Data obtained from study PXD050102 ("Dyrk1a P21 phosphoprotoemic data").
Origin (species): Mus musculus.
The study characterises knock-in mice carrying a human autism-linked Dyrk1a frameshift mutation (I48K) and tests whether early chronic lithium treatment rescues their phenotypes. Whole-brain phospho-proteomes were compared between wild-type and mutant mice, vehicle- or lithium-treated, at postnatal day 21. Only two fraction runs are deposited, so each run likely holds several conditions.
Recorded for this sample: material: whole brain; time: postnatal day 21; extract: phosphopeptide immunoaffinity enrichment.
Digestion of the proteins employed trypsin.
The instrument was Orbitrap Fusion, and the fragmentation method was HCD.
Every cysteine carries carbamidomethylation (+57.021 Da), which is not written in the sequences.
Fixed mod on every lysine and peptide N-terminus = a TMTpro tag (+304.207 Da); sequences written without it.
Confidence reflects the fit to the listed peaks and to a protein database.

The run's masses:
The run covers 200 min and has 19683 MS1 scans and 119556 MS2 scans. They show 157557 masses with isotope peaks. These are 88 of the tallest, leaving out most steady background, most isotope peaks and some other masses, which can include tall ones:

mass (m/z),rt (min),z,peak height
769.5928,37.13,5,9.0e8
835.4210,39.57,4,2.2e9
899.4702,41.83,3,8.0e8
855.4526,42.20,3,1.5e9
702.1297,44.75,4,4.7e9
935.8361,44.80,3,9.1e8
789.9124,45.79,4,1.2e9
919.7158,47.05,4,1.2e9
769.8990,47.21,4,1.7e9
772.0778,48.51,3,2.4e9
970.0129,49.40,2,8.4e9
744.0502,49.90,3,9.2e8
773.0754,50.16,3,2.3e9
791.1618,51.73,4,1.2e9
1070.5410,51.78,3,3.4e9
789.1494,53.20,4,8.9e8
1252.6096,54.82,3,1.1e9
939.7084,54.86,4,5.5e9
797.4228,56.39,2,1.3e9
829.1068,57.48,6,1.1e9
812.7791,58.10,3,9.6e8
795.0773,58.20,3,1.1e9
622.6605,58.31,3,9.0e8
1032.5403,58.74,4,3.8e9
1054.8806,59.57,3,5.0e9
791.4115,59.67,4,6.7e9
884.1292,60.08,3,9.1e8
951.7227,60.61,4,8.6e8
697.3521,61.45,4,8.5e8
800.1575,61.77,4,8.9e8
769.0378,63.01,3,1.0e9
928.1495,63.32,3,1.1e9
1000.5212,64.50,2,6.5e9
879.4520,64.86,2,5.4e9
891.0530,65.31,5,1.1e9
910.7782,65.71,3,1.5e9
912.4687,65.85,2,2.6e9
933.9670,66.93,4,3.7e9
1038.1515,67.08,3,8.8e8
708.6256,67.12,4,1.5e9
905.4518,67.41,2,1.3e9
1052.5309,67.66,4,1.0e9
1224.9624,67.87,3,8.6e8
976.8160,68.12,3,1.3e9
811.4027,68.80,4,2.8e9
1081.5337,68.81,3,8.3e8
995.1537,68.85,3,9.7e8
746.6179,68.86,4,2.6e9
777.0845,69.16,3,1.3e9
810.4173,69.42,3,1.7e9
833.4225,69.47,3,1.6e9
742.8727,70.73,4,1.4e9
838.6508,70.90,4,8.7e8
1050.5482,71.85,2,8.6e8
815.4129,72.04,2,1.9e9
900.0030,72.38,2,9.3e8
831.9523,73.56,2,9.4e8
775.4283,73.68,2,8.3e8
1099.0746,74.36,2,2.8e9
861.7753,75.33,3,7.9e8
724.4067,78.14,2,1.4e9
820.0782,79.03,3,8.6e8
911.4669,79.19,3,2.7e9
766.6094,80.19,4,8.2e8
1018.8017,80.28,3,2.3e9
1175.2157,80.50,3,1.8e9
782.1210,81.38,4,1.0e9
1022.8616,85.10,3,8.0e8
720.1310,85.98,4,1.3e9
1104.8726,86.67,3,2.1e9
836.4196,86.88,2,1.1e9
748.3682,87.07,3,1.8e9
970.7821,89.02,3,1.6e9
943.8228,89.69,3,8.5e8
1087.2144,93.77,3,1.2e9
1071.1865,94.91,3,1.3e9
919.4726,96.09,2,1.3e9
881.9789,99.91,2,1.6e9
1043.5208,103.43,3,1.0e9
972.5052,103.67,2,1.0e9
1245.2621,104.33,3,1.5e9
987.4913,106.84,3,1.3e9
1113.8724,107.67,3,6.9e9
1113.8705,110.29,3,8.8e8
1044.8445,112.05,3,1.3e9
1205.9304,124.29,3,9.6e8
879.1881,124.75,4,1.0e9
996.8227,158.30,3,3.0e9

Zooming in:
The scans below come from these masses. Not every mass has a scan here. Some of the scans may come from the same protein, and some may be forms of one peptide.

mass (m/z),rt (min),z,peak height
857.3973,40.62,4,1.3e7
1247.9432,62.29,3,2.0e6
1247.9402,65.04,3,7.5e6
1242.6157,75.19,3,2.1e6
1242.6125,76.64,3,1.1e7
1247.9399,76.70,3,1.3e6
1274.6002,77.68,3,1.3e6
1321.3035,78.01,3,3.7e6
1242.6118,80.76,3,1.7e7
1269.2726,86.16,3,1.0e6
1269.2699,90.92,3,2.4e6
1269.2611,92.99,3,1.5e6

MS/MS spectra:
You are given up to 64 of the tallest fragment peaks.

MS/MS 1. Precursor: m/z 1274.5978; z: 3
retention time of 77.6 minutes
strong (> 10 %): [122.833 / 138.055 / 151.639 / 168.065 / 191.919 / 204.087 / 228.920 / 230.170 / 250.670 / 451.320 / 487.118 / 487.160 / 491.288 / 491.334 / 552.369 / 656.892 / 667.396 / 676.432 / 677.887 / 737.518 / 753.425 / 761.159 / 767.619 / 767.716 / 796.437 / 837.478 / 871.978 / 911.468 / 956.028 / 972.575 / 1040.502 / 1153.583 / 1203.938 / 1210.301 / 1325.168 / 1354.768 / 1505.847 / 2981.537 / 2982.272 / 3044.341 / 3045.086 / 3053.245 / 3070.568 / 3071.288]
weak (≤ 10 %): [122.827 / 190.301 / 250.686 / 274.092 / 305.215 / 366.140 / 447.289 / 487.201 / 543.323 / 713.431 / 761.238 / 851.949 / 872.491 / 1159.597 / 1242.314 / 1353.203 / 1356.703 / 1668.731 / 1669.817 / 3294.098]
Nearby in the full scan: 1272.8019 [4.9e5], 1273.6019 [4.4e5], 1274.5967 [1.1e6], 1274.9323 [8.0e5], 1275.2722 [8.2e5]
Assignment: KSSSSVQLM[Oxidation]ES[Phospho]S[Phospho]ESTNTTIEDEDTK
Match confidence: 15%
Also possible: KSSSSVQLM[Oxidation]ESS[Phospho]ES[Phospho]TNTTIEDEDTK 10%; KSSSSVQLM[Oxidation]ES[Phospho]SES[Phospho]TNTTIEDEDTK 10%; KSSSSVQLM[Oxidation]ESSES[Phospho]T[Phospho]NTTIEDEDTK 5%
Protein: a variant or close relative of Calcium/calmodulin-dependent protein kinase type II subunit alpha (Camk2a, P11798), if the peptide is right
Annotated peaks for the first candidate: whole tag = 305.215 | b3-18^2 = 447.289 | y1 = 451.320 | b5^2 = 543.323 | y2 = 552.369 | b7^2 = 656.892 | y3 = 667.396 | b8^2 = 713.431 | b1 = 737.518 | y4 = 796.437 | y5 = 911.468 | y6 = 1040.502 | y7 = 1153.583

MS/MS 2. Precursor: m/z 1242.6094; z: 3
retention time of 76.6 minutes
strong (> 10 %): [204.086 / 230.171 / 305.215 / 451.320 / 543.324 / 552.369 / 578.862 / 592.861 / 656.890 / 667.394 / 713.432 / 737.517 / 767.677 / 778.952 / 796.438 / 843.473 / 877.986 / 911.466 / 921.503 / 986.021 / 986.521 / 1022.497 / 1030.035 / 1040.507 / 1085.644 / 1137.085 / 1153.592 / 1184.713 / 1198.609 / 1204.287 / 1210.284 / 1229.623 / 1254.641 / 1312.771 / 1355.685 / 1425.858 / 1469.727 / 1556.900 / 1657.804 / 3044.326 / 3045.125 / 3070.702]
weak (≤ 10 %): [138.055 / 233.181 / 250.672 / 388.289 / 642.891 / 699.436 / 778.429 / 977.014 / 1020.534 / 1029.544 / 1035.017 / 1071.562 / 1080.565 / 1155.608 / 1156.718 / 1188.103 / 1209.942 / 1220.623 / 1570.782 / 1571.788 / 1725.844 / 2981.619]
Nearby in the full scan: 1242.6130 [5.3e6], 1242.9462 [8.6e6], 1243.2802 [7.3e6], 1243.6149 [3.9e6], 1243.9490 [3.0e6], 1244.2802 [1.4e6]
Assignment: KSSSSVQLMES[Phospho]SESTNTTIEDEDTK
Match confidence: 95%
Protein: a variant or close relative of Calcium/calmodulin-dependent protein kinase type II subunit alpha (Camk2a, P11798)
Annotated peaks: whole tag = 305.215 | y1 = 451.320 | b5^2 = 543.324 | y2 = 552.369 | b6^2 = 592.861 | b7^2 = 656.890 | y3 = 667.394 | b8^2 = 713.432 | b1 = 737.517 | y4-18 = 778.429 | b9^2 = 778.952 | y4 = 796.438 | b10^2 = 843.473 | b11-98^2 = 877.986 | y5 = 911.466 | b12-98^2 = 921.503 | b13-98^2 = 986.021 | b13-98^2 13C = 986.521 | y6-18 = 1022.497 | b14-98^2 = 1029.544 | b13^2 = 1035.017 | y6 = 1040.507 | b5 = 1085.644 | b16-98^2 = 1137.085 | y7 = 1153.592 | a6 = 1156.718 | b6 = 1184.713 | prec-98^3 = 1209.942 | prec-98^3 13C = 1210.284 | y8 = 1254.641 | b7 = 1312.771 | y9 = 1355.685 | b8 = 1425.858 | y10 = 1469.727 | b9 = 1556.900 | y11 = 1570.782 | y11 13C = 1571.788 | y12 = 1657.804

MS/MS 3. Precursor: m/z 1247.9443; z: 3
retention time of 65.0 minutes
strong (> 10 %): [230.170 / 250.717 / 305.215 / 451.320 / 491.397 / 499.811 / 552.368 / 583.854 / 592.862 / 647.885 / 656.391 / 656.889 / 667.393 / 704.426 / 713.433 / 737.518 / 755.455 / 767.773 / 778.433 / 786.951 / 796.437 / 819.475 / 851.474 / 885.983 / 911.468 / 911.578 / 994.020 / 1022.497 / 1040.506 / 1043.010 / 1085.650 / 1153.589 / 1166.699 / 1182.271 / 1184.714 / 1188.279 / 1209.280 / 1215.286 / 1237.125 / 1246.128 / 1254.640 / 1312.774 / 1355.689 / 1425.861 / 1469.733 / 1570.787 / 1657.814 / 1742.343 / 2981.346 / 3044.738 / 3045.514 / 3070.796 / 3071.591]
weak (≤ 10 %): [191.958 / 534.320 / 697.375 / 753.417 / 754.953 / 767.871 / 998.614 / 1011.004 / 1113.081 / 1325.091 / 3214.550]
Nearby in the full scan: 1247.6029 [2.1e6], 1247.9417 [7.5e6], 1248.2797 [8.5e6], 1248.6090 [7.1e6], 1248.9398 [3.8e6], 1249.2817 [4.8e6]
Relative to scan 2, this peptide measures about 16.00 Da heavier. The peaks in common include scan 2's y5, y6, y7, y8, y9, y10, y11 and y12. Moved by the same mass, divided by the ion's charge: scan 2's b9^2 to 786.951, b10^2 to 851.474, b13^2 to 1043.010.
Assignment: KSSSSVQLM[Oxidation]ES[Phospho]SESTNTTIEDEDTK
Match confidence: 95%
Protein: a variant or close relative of Calcium/calmodulin-dependent protein kinase type II subunit alpha (Camk2a, P11798)
Annotated peaks: whole tag = 305.215 | y1 = 451.320 | b4^2 = 499.811 | b5-18^2 = 534.320 | y2 = 552.368 | b6-18^2 = 583.854 | b6^2 = 592.862 | b7-18^2 = 647.885 | b7^2 = 656.889 | y3 = 667.393 | b8-18^2 = 704.426 | b8^2 = 713.433 | b1 = 737.518 | y4-18 = 778.433 | b9^2 = 786.951 | y4 = 796.437 | b10^2 = 851.474 | b11-98^2 = 885.983 | y5 = 911.468 | b3 = 911.578 | b13-98^2 = 994.020 | b4 = 998.614 | y6-18 = 1022.497 | y6 = 1040.506 | b13^2 = 1043.010 | b5 = 1085.650 | y7 = 1153.589 | b6-18 = 1166.699 | b6 = 1184.714 | prec-98^3 = 1215.286 | b18-98^2 = 1246.128 | y8 = 1254.640 | b7 = 1312.774 | y9 = 1355.689 | b8 = 1425.861 | y10 = 1469.733 | y11 = 1570.787 | y12 = 1657.814

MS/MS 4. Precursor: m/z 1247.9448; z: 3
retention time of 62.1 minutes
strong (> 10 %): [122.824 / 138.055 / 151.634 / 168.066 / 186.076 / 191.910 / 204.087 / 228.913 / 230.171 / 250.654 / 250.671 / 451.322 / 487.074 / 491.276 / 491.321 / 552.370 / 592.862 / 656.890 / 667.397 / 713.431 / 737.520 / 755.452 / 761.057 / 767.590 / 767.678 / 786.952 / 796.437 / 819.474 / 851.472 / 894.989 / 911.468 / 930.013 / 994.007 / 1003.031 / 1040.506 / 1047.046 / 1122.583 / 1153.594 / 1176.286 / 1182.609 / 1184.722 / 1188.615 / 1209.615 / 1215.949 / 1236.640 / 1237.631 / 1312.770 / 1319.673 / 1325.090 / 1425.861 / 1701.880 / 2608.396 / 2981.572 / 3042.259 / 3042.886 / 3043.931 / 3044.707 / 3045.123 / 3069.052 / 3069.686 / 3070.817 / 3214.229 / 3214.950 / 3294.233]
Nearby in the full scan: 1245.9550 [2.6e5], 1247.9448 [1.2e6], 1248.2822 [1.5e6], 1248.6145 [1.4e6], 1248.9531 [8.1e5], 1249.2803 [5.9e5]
Same precursor as scan 3, but 3 min earlier. A modification may sit on another residue here, which would move the fragments between the two sites. Recurring here: scan 3's b10^2, y1, y2, y3, y4, y5, y6 and y7.
Assignment: KSSSSVQLM[Oxidation]ESSESTNTT[Phospho]IEDEDTK
Match confidence: 70%
Also possible: KSSSSVQLM[Oxidation]ESSES[Phospho]TNTTIEDEDTK 10%; KSSSSVQLM[Oxidation]ESSESTNT[Phospho]TIEDEDTK 10%; KSSSSVQLM[Oxidation]ESSEST[Phospho]NTTIEDEDTK 5%
Protein: a variant or close relative of Calcium/calmodulin-dependent protein kinase type II subunit alpha (Camk2a, P11798)
Annotated peaks for the first candidate: y1 = 451.322 | y2 = 552.370 | b6^2 = 592.862 | b7^2 = 656.890 | y3 = 667.397 | b8^2 = 713.431 | b1 = 737.520 | b9^2 = 786.952 | y4 = 796.437 | b10^2 = 851.472 | b11^2 = 894.989 | y5 = 911.468 | b13^2 = 1003.031 | y6 = 1040.506 | y7 = 1153.594 | b6 = 1184.722 | y8-98 = 1236.640 | b7 = 1312.770 | b8 = 1425.861

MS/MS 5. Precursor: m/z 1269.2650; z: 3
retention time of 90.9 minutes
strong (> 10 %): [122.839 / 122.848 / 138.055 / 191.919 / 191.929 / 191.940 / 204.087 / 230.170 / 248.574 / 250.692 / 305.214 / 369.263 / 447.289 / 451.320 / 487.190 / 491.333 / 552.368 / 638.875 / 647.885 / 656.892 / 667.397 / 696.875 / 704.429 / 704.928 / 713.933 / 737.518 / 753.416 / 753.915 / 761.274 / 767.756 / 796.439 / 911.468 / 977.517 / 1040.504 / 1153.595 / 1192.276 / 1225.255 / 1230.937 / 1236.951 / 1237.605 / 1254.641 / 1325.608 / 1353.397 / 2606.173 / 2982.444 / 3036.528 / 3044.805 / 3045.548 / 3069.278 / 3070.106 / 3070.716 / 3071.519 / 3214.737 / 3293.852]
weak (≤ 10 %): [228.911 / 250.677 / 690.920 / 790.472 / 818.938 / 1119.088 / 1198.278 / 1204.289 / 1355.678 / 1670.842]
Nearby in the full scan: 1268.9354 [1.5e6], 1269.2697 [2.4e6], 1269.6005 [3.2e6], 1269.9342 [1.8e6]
Assignment: KSS[Phospho]SSVQLMES[Phospho]SESTNTTIEDEDTK
Match confidence: 20%
Also possible: KSS[Phospho]SSVQLMESS[Phospho]ESTNTTIEDEDTK 20%; KSS[Phospho]SSVQLMESSES[Phospho]TNTTIEDEDTK 15%; KS[Phospho]SSSVQLMES[Phospho]SESTNTTIEDEDTK 5%
Protein: a variant or close relative of Calcium/calmodulin-dependent protein kinase type II subunit alpha (Camk2a, P11798), if the peptide is right
Annotated peaks for the first candidate: whole tag = 305.214 | b1^2 = 369.263 | b3-98^2 = 447.289 | y1 = 451.320 | y2 = 552.368 | b7-98^2 = 647.885 | y3 = 667.397 | b7^2 = 696.875 | b8-98^2 = 704.429 | b8-98^2 13C = 704.928 | b1 = 737.518 | b8^2 = 753.416 | b8^2 13C = 753.915 | y4 = 796.439 | b9^2 = 818.938 | y5 = 911.468 | y6 = 1040.504 | y7 = 1153.595 | y8-17 = 1237.605 | y8 = 1254.641 | y9 = 1355.678 | y24 = 3069.278

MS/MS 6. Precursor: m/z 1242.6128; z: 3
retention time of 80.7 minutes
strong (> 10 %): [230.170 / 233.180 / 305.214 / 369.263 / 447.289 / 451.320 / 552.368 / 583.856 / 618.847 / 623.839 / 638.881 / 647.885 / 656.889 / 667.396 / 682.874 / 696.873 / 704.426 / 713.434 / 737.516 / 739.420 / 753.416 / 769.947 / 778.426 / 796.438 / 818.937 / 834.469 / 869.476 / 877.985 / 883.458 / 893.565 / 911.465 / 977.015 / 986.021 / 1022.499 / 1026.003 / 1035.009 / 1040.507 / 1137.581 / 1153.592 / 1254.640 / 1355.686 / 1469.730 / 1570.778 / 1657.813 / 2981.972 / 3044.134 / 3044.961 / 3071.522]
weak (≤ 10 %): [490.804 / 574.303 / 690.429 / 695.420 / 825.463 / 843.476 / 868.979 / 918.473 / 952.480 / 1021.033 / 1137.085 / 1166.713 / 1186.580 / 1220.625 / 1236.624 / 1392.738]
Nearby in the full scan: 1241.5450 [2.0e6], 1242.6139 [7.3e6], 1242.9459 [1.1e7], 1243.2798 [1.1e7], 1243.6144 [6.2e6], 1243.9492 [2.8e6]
Same precursor as scan 2, but 4 min later. A modification may sit on another residue here, which would move the fragments between the two sites. Shared peaks include scan 2's y5, y6, y7, y8, y9, y10, y11 and y12.
Assignment: KSS[Phospho]SSVQLMESSESTNTTIEDEDTK
Match confidence: 65%
Also possible: KS[Phospho]SSSVQLMESSESTNTTIEDEDTK 30%
Protein: a variant or close relative of Calcium/calmodulin-dependent protein kinase type II subunit alpha (Camk2a, P11798)
Annotated peaks for the first candidate: whole tag = 305.214 | b1^2 = 369.263 | b3-98^2 = 447.289 | y1 = 451.320 | b4-98^2 = 490.804 | y2 = 552.368 | b5-18^2 = 574.303 | b6-98^2 = 583.856 | b6-18^2 = 623.839 | b7-98^2 = 647.885 | y3 = 667.396 | b7^2 = 696.873 | b8-98^2 = 704.426 | b1 = 737.516 | b8^2 = 753.416 | b9-98^2 = 769.947 | y4-18 = 778.426 | y4 = 796.438 | b9^2 = 818.937 | b10-98^2 = 834.469 | b11-98^2 = 877.985 | b10^2 = 883.458 | b3-98 = 893.565 | y5 = 911.465 | b13-98^2 = 986.021 | y6-18 = 1022.499 | b13-18^2 = 1026.003 | b13^2 = 1035.009 | y6 = 1040.507 | b16-98^2 = 1137.085 | b16-98^2 13C = 1137.581 | y7 = 1153.592 | b6-98 = 1166.713 | y8 = 1254.640 | y9 = 1355.686 | b7 = 1392.738 | y10 = 1469.730 | y11 = 1570.778 | y12 = 1657.813

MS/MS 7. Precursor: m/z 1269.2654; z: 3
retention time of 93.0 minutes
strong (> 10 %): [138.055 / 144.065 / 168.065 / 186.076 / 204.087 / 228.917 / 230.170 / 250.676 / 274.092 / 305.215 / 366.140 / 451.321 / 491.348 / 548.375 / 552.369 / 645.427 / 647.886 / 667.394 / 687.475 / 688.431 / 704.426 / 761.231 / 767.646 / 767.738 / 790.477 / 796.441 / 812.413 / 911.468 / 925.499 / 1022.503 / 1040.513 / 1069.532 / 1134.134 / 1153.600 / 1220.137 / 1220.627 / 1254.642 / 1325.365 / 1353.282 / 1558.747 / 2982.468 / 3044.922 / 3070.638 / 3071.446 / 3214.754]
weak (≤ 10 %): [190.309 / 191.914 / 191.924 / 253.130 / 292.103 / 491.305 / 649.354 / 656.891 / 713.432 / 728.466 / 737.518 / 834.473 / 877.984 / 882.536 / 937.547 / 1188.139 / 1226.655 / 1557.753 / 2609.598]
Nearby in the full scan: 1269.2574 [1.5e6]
Assignment: KSS[Phospho]SSVQLMESSES[Phospho]TNTTIEDEDTK
Match confidence: 15%
Also possible: KSSSS[Phospho]VQLMESSES[Phospho]TNTTIEDEDTK 10%; KS[Phospho]SSSVQLMESSES[Phospho]TNTTIEDEDTK 10%; KSSS[Phospho]SVQLMESSES[Phospho]TNTTIEDEDTK 10%
Protein: a variant or close relative of Calcium/calmodulin-dependent protein kinase type II subunit alpha (Camk2a, P11798), if the peptide is right
Annotated peaks for the first candidate: whole tag = 305.215 | y1 = 451.321 | y2 = 552.369 | b7-98^2 = 647.886 | y3 = 667.394 | b8-98^2 = 704.426 | b1 = 737.518 | y4 = 796.441 | b10-98^2 = 834.473 | b11-98^2 = 877.984 | y5 = 911.468 | y6-18 = 1022.503 | y6 = 1040.513 | b14-98^2 = 1069.532 | y7 = 1153.600 | y8 = 1254.642

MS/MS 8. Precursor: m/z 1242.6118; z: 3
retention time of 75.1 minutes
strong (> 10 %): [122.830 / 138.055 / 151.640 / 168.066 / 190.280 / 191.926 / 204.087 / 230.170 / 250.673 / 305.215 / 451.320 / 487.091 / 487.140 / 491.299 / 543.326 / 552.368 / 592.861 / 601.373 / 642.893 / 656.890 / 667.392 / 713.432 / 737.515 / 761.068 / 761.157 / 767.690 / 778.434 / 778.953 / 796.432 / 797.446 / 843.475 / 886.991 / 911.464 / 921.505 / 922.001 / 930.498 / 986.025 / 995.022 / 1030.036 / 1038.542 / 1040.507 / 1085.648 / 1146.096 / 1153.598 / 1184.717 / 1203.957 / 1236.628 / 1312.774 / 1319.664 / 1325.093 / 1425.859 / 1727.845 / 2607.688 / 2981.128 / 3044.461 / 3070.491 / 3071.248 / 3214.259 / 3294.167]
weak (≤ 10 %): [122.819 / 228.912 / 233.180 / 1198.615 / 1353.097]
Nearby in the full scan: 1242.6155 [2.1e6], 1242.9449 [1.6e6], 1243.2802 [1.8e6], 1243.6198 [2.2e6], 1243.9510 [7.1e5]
Same precursor as scan 2. A modification may sit on another residue here, which would move the fragments between the two sites. Recurring here: that scan's b10^2, y1, y2, y3, y4, y5, y6 and y7.
Assignment: KSSSSVQLMESSESTNTT[Phospho]IEDEDTK
Match confidence: 90%
Also possible: KSSSSVQLMESSESTNT[Phospho]TIEDEDTK 5%
Protein: a variant or close relative of Calcium/calmodulin-dependent protein kinase type II subunit alpha (Camk2a, P11798)
Annotated peaks for the first candidate: whole tag = 305.215 | y1 = 451.320 | b4-17^2 = 491.299 | b5^2 = 543.326 | y2 = 552.368 | b6^2 = 592.861 | b7^2 = 656.890 | y3 = 667.392 | b8^2 = 713.432 | b1 = 737.515 | y4-18 = 778.434 | b9^2 = 778.953 | y4 = 796.432 | b10^2 = 843.475 | b11^2 = 886.991 | y5 = 911.464 | b12-18^2 = 921.505 | b12-17^2 = 922.001 | b12^2 = 930.498 | b13-18^2 = 986.025 | b13^2 = 995.022 | b14-17^2 = 1030.036 | b14^2 = 1038.542 | y6 = 1040.507 | b5 = 1085.648 | b16^2 = 1146.096 | y7 = 1153.598 | b6 = 1184.717 | b7 = 1312.774 | b8 = 1425.859

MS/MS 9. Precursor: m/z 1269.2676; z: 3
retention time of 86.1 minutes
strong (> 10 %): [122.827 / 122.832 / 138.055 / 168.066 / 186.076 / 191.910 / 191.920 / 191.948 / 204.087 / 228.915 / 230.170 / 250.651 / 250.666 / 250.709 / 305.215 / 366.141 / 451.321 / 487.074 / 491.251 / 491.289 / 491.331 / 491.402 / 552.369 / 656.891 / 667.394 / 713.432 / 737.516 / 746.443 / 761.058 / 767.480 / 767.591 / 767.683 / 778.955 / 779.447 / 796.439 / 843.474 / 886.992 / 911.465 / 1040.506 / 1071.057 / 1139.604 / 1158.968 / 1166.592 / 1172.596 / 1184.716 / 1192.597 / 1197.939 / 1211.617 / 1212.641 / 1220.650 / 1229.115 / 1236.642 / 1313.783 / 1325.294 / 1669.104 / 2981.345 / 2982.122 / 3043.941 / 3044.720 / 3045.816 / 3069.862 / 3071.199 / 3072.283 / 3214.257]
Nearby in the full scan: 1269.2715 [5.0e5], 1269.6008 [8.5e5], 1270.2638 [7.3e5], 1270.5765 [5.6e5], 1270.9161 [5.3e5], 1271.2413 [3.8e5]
Assignment: KSSSSVQLMESSES[Phospho]TNTT[Phospho]IEDEDTK
Match confidence: 25%
Also possible: KSSSSVQLMESSESTNT[Phospho]T[Phospho]IEDEDTK 15%; KSSSSVQLMESSEST[Phospho]NTT[Phospho]IEDEDTK 15%; KSSSSVQLMESS[Phospho]ESTNTT[Phospho]IEDEDTK 10%
Protein: a variant or close relative of Calcium/calmodulin-dependent protein kinase type II subunit alpha (Camk2a, P11798), if the peptide is right
Annotated peaks for the first candidate: whole tag = 305.215 | y1 = 451.321 | y2 = 552.369 | b7^2 = 656.891 | y3 = 667.394 | b8^2 = 713.432 | b1 = 737.516 | b9^2 = 778.955 | y4 = 796.439 | b10^2 = 843.474 | b11^2 = 886.992 | y5 = 911.465 | y6 = 1040.506 | b6 = 1184.716

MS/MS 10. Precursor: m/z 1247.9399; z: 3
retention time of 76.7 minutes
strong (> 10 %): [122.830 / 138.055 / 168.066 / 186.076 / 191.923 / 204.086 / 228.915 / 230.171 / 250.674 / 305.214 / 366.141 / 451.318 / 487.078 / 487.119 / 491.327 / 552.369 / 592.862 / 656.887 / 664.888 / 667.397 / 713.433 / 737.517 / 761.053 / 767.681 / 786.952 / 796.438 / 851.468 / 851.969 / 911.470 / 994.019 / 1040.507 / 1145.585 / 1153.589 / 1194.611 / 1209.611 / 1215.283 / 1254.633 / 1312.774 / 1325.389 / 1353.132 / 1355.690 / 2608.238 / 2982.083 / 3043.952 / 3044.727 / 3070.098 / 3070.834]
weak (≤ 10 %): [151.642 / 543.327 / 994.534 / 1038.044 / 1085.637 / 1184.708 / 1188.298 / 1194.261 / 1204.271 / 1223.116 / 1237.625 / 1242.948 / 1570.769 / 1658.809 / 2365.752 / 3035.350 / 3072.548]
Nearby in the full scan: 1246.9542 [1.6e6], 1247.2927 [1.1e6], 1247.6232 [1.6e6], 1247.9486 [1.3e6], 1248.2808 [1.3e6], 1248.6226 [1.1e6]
The same precursor as scan 3, but 12 min later. A modification may sit on another residue here, which would move the fragments between the two sites. Recurring here: scan 3's y3, y4, y5, y6, y7, y8, y9 and y11.
Assignment: KSSSSVQLM[Oxidation]ESS[Phospho]ESTNTTIEDEDTK
Match confidence: 50%
Also possible: KSSSSVQLM[Oxidation]ES[Phospho]SESTNTTIEDEDTK 40%; KSSSSVQLM[Oxidation]ESSES[Phospho]TNTTIEDEDTK 5%
Protein: a variant or close relative of Calcium/calmodulin-dependent protein kinase type II subunit alpha (Camk2a, P11798)
Annotated peaks for the first candidate: whole tag = 305.214 | y1 = 451.318 | b5^2 = 543.327 | y2 = 552.369 | b6^2 = 592.862 | b7^2 = 656.887 | y3 = 667.397 | b8^2 = 713.433 | b1 = 737.517 | b9^2 = 786.952 | y4 = 796.438 | b10^2 = 851.468 | b10^2 13C = 851.969 | y5 = 911.470 | b13-98^2 = 994.019 | y6 = 1040.507 | b5 = 1085.637 | y7 = 1153.589 | b6 = 1184.708 | prec-98^3 = 1215.283 | y8-17 = 1237.625 | y8 = 1254.633 | b7 = 1312.774 | y9 = 1355.690 | y11 = 1570.769

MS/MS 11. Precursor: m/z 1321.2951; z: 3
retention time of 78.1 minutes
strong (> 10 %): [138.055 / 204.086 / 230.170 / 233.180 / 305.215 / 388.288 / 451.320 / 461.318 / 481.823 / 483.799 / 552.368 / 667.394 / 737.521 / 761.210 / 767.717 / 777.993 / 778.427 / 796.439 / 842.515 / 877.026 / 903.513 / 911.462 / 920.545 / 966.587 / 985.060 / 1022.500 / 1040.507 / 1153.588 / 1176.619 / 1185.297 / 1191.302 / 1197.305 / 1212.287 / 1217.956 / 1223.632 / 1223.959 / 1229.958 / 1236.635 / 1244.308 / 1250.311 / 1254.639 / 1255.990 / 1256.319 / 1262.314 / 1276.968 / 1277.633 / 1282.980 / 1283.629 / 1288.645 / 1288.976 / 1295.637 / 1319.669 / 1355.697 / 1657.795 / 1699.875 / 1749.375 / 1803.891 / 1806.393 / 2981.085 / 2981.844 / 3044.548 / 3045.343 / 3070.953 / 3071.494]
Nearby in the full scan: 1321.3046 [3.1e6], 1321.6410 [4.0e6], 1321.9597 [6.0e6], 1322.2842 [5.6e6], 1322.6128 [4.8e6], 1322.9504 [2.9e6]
Assignment: RKS[Phospho]SSSVQLMES[Phospho]SESTNTTIEDEDTK
Match confidence: 20%
Also possible: RKS[Phospho]SSSVQLMESS[Phospho]ESTNTTIEDEDTK 20%; RKS[Phospho]SSS[Phospho]VQLMESSESTNTTIEDEDTK 5%; RKS[Phospho]SS[Phospho]SVQLMESSESTNTTIEDEDTK 5%
Protein: a variant or close relative of Calcium/calmodulin-dependent protein kinase type II subunit alpha (Camk2a, P11798), if the peptide is right
Annotated peaks for the first candidate: whole tag = 305.215 | y1 = 451.320 | b1 = 461.318 | b3-98^2 = 481.823 | y2 = 552.368 | y3 = 667.394 | y4-18 = 778.427 | y4 = 796.439 | y5 = 911.462 | y6-18 = 1022.500 | y6 = 1040.507 | y7 = 1153.588 | y8-18 = 1236.635 | y8 = 1254.639 | prec-98^3 = 1288.645 | prec-98^3 13C = 1288.976 | y9 = 1355.697 | y12 = 1657.795

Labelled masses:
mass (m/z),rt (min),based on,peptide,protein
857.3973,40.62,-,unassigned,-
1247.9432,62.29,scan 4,KSSSSVQLM[Oxidation]ESSESTNTT[Phospho]IEDEDTK (site uncertain),a variant or close relative of Camk2a
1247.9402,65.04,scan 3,KSSSSVQLM[Oxidation]ES[Phospho]SESTNTTIEDEDTK,a variant or close relative of Camk2a
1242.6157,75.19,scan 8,KSSSSVQLMESSESTNTT[Phospho]IEDEDTK (site uncertain),a variant or close relative of Camk2a
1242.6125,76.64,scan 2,KSSSSVQLMES[Phospho]SESTNTTIEDEDTK,a variant or close relative of Camk2a
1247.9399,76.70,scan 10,KSSSSVQLM[Oxidation]ESS[Phospho]ESTNTTIEDEDTK (site uncertain),a variant or close relative of Camk2a
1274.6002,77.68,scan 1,KSSSSVQLM[Oxidation]ES[Phospho]S[Phospho]ESTNTTIEDEDTK (only a guess),"a variant or close relative of Camk2a, if the peptide is right"
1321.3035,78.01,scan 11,RKS[Phospho]SSSVQLMES[Phospho]SESTNTTIEDEDTK (only a guess),"a variant or close relative of Camk2a, if the peptide is right"
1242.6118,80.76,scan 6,KSS[Phospho]SSVQLMESSESTNTTIEDEDTK (site uncertain),a variant or close relative of Camk2a
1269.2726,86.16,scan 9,KSSSSVQLMESSES[Phospho]TNTT[Phospho]IEDEDTK (only a guess),"a variant or close relative of Camk2a, if the peptide is right"
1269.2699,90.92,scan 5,KSS[Phospho]SSVQLMES[Phospho]SESTNTTIEDEDTK (only a guess),"a variant or close relative of Camk2a, if the peptide is right"
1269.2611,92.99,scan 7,KSS[Phospho]SSVQLMESSES[Phospho]TNTTIEDEDTK (only a guess),"a variant or close relative of Camk2a, if the peptide is right"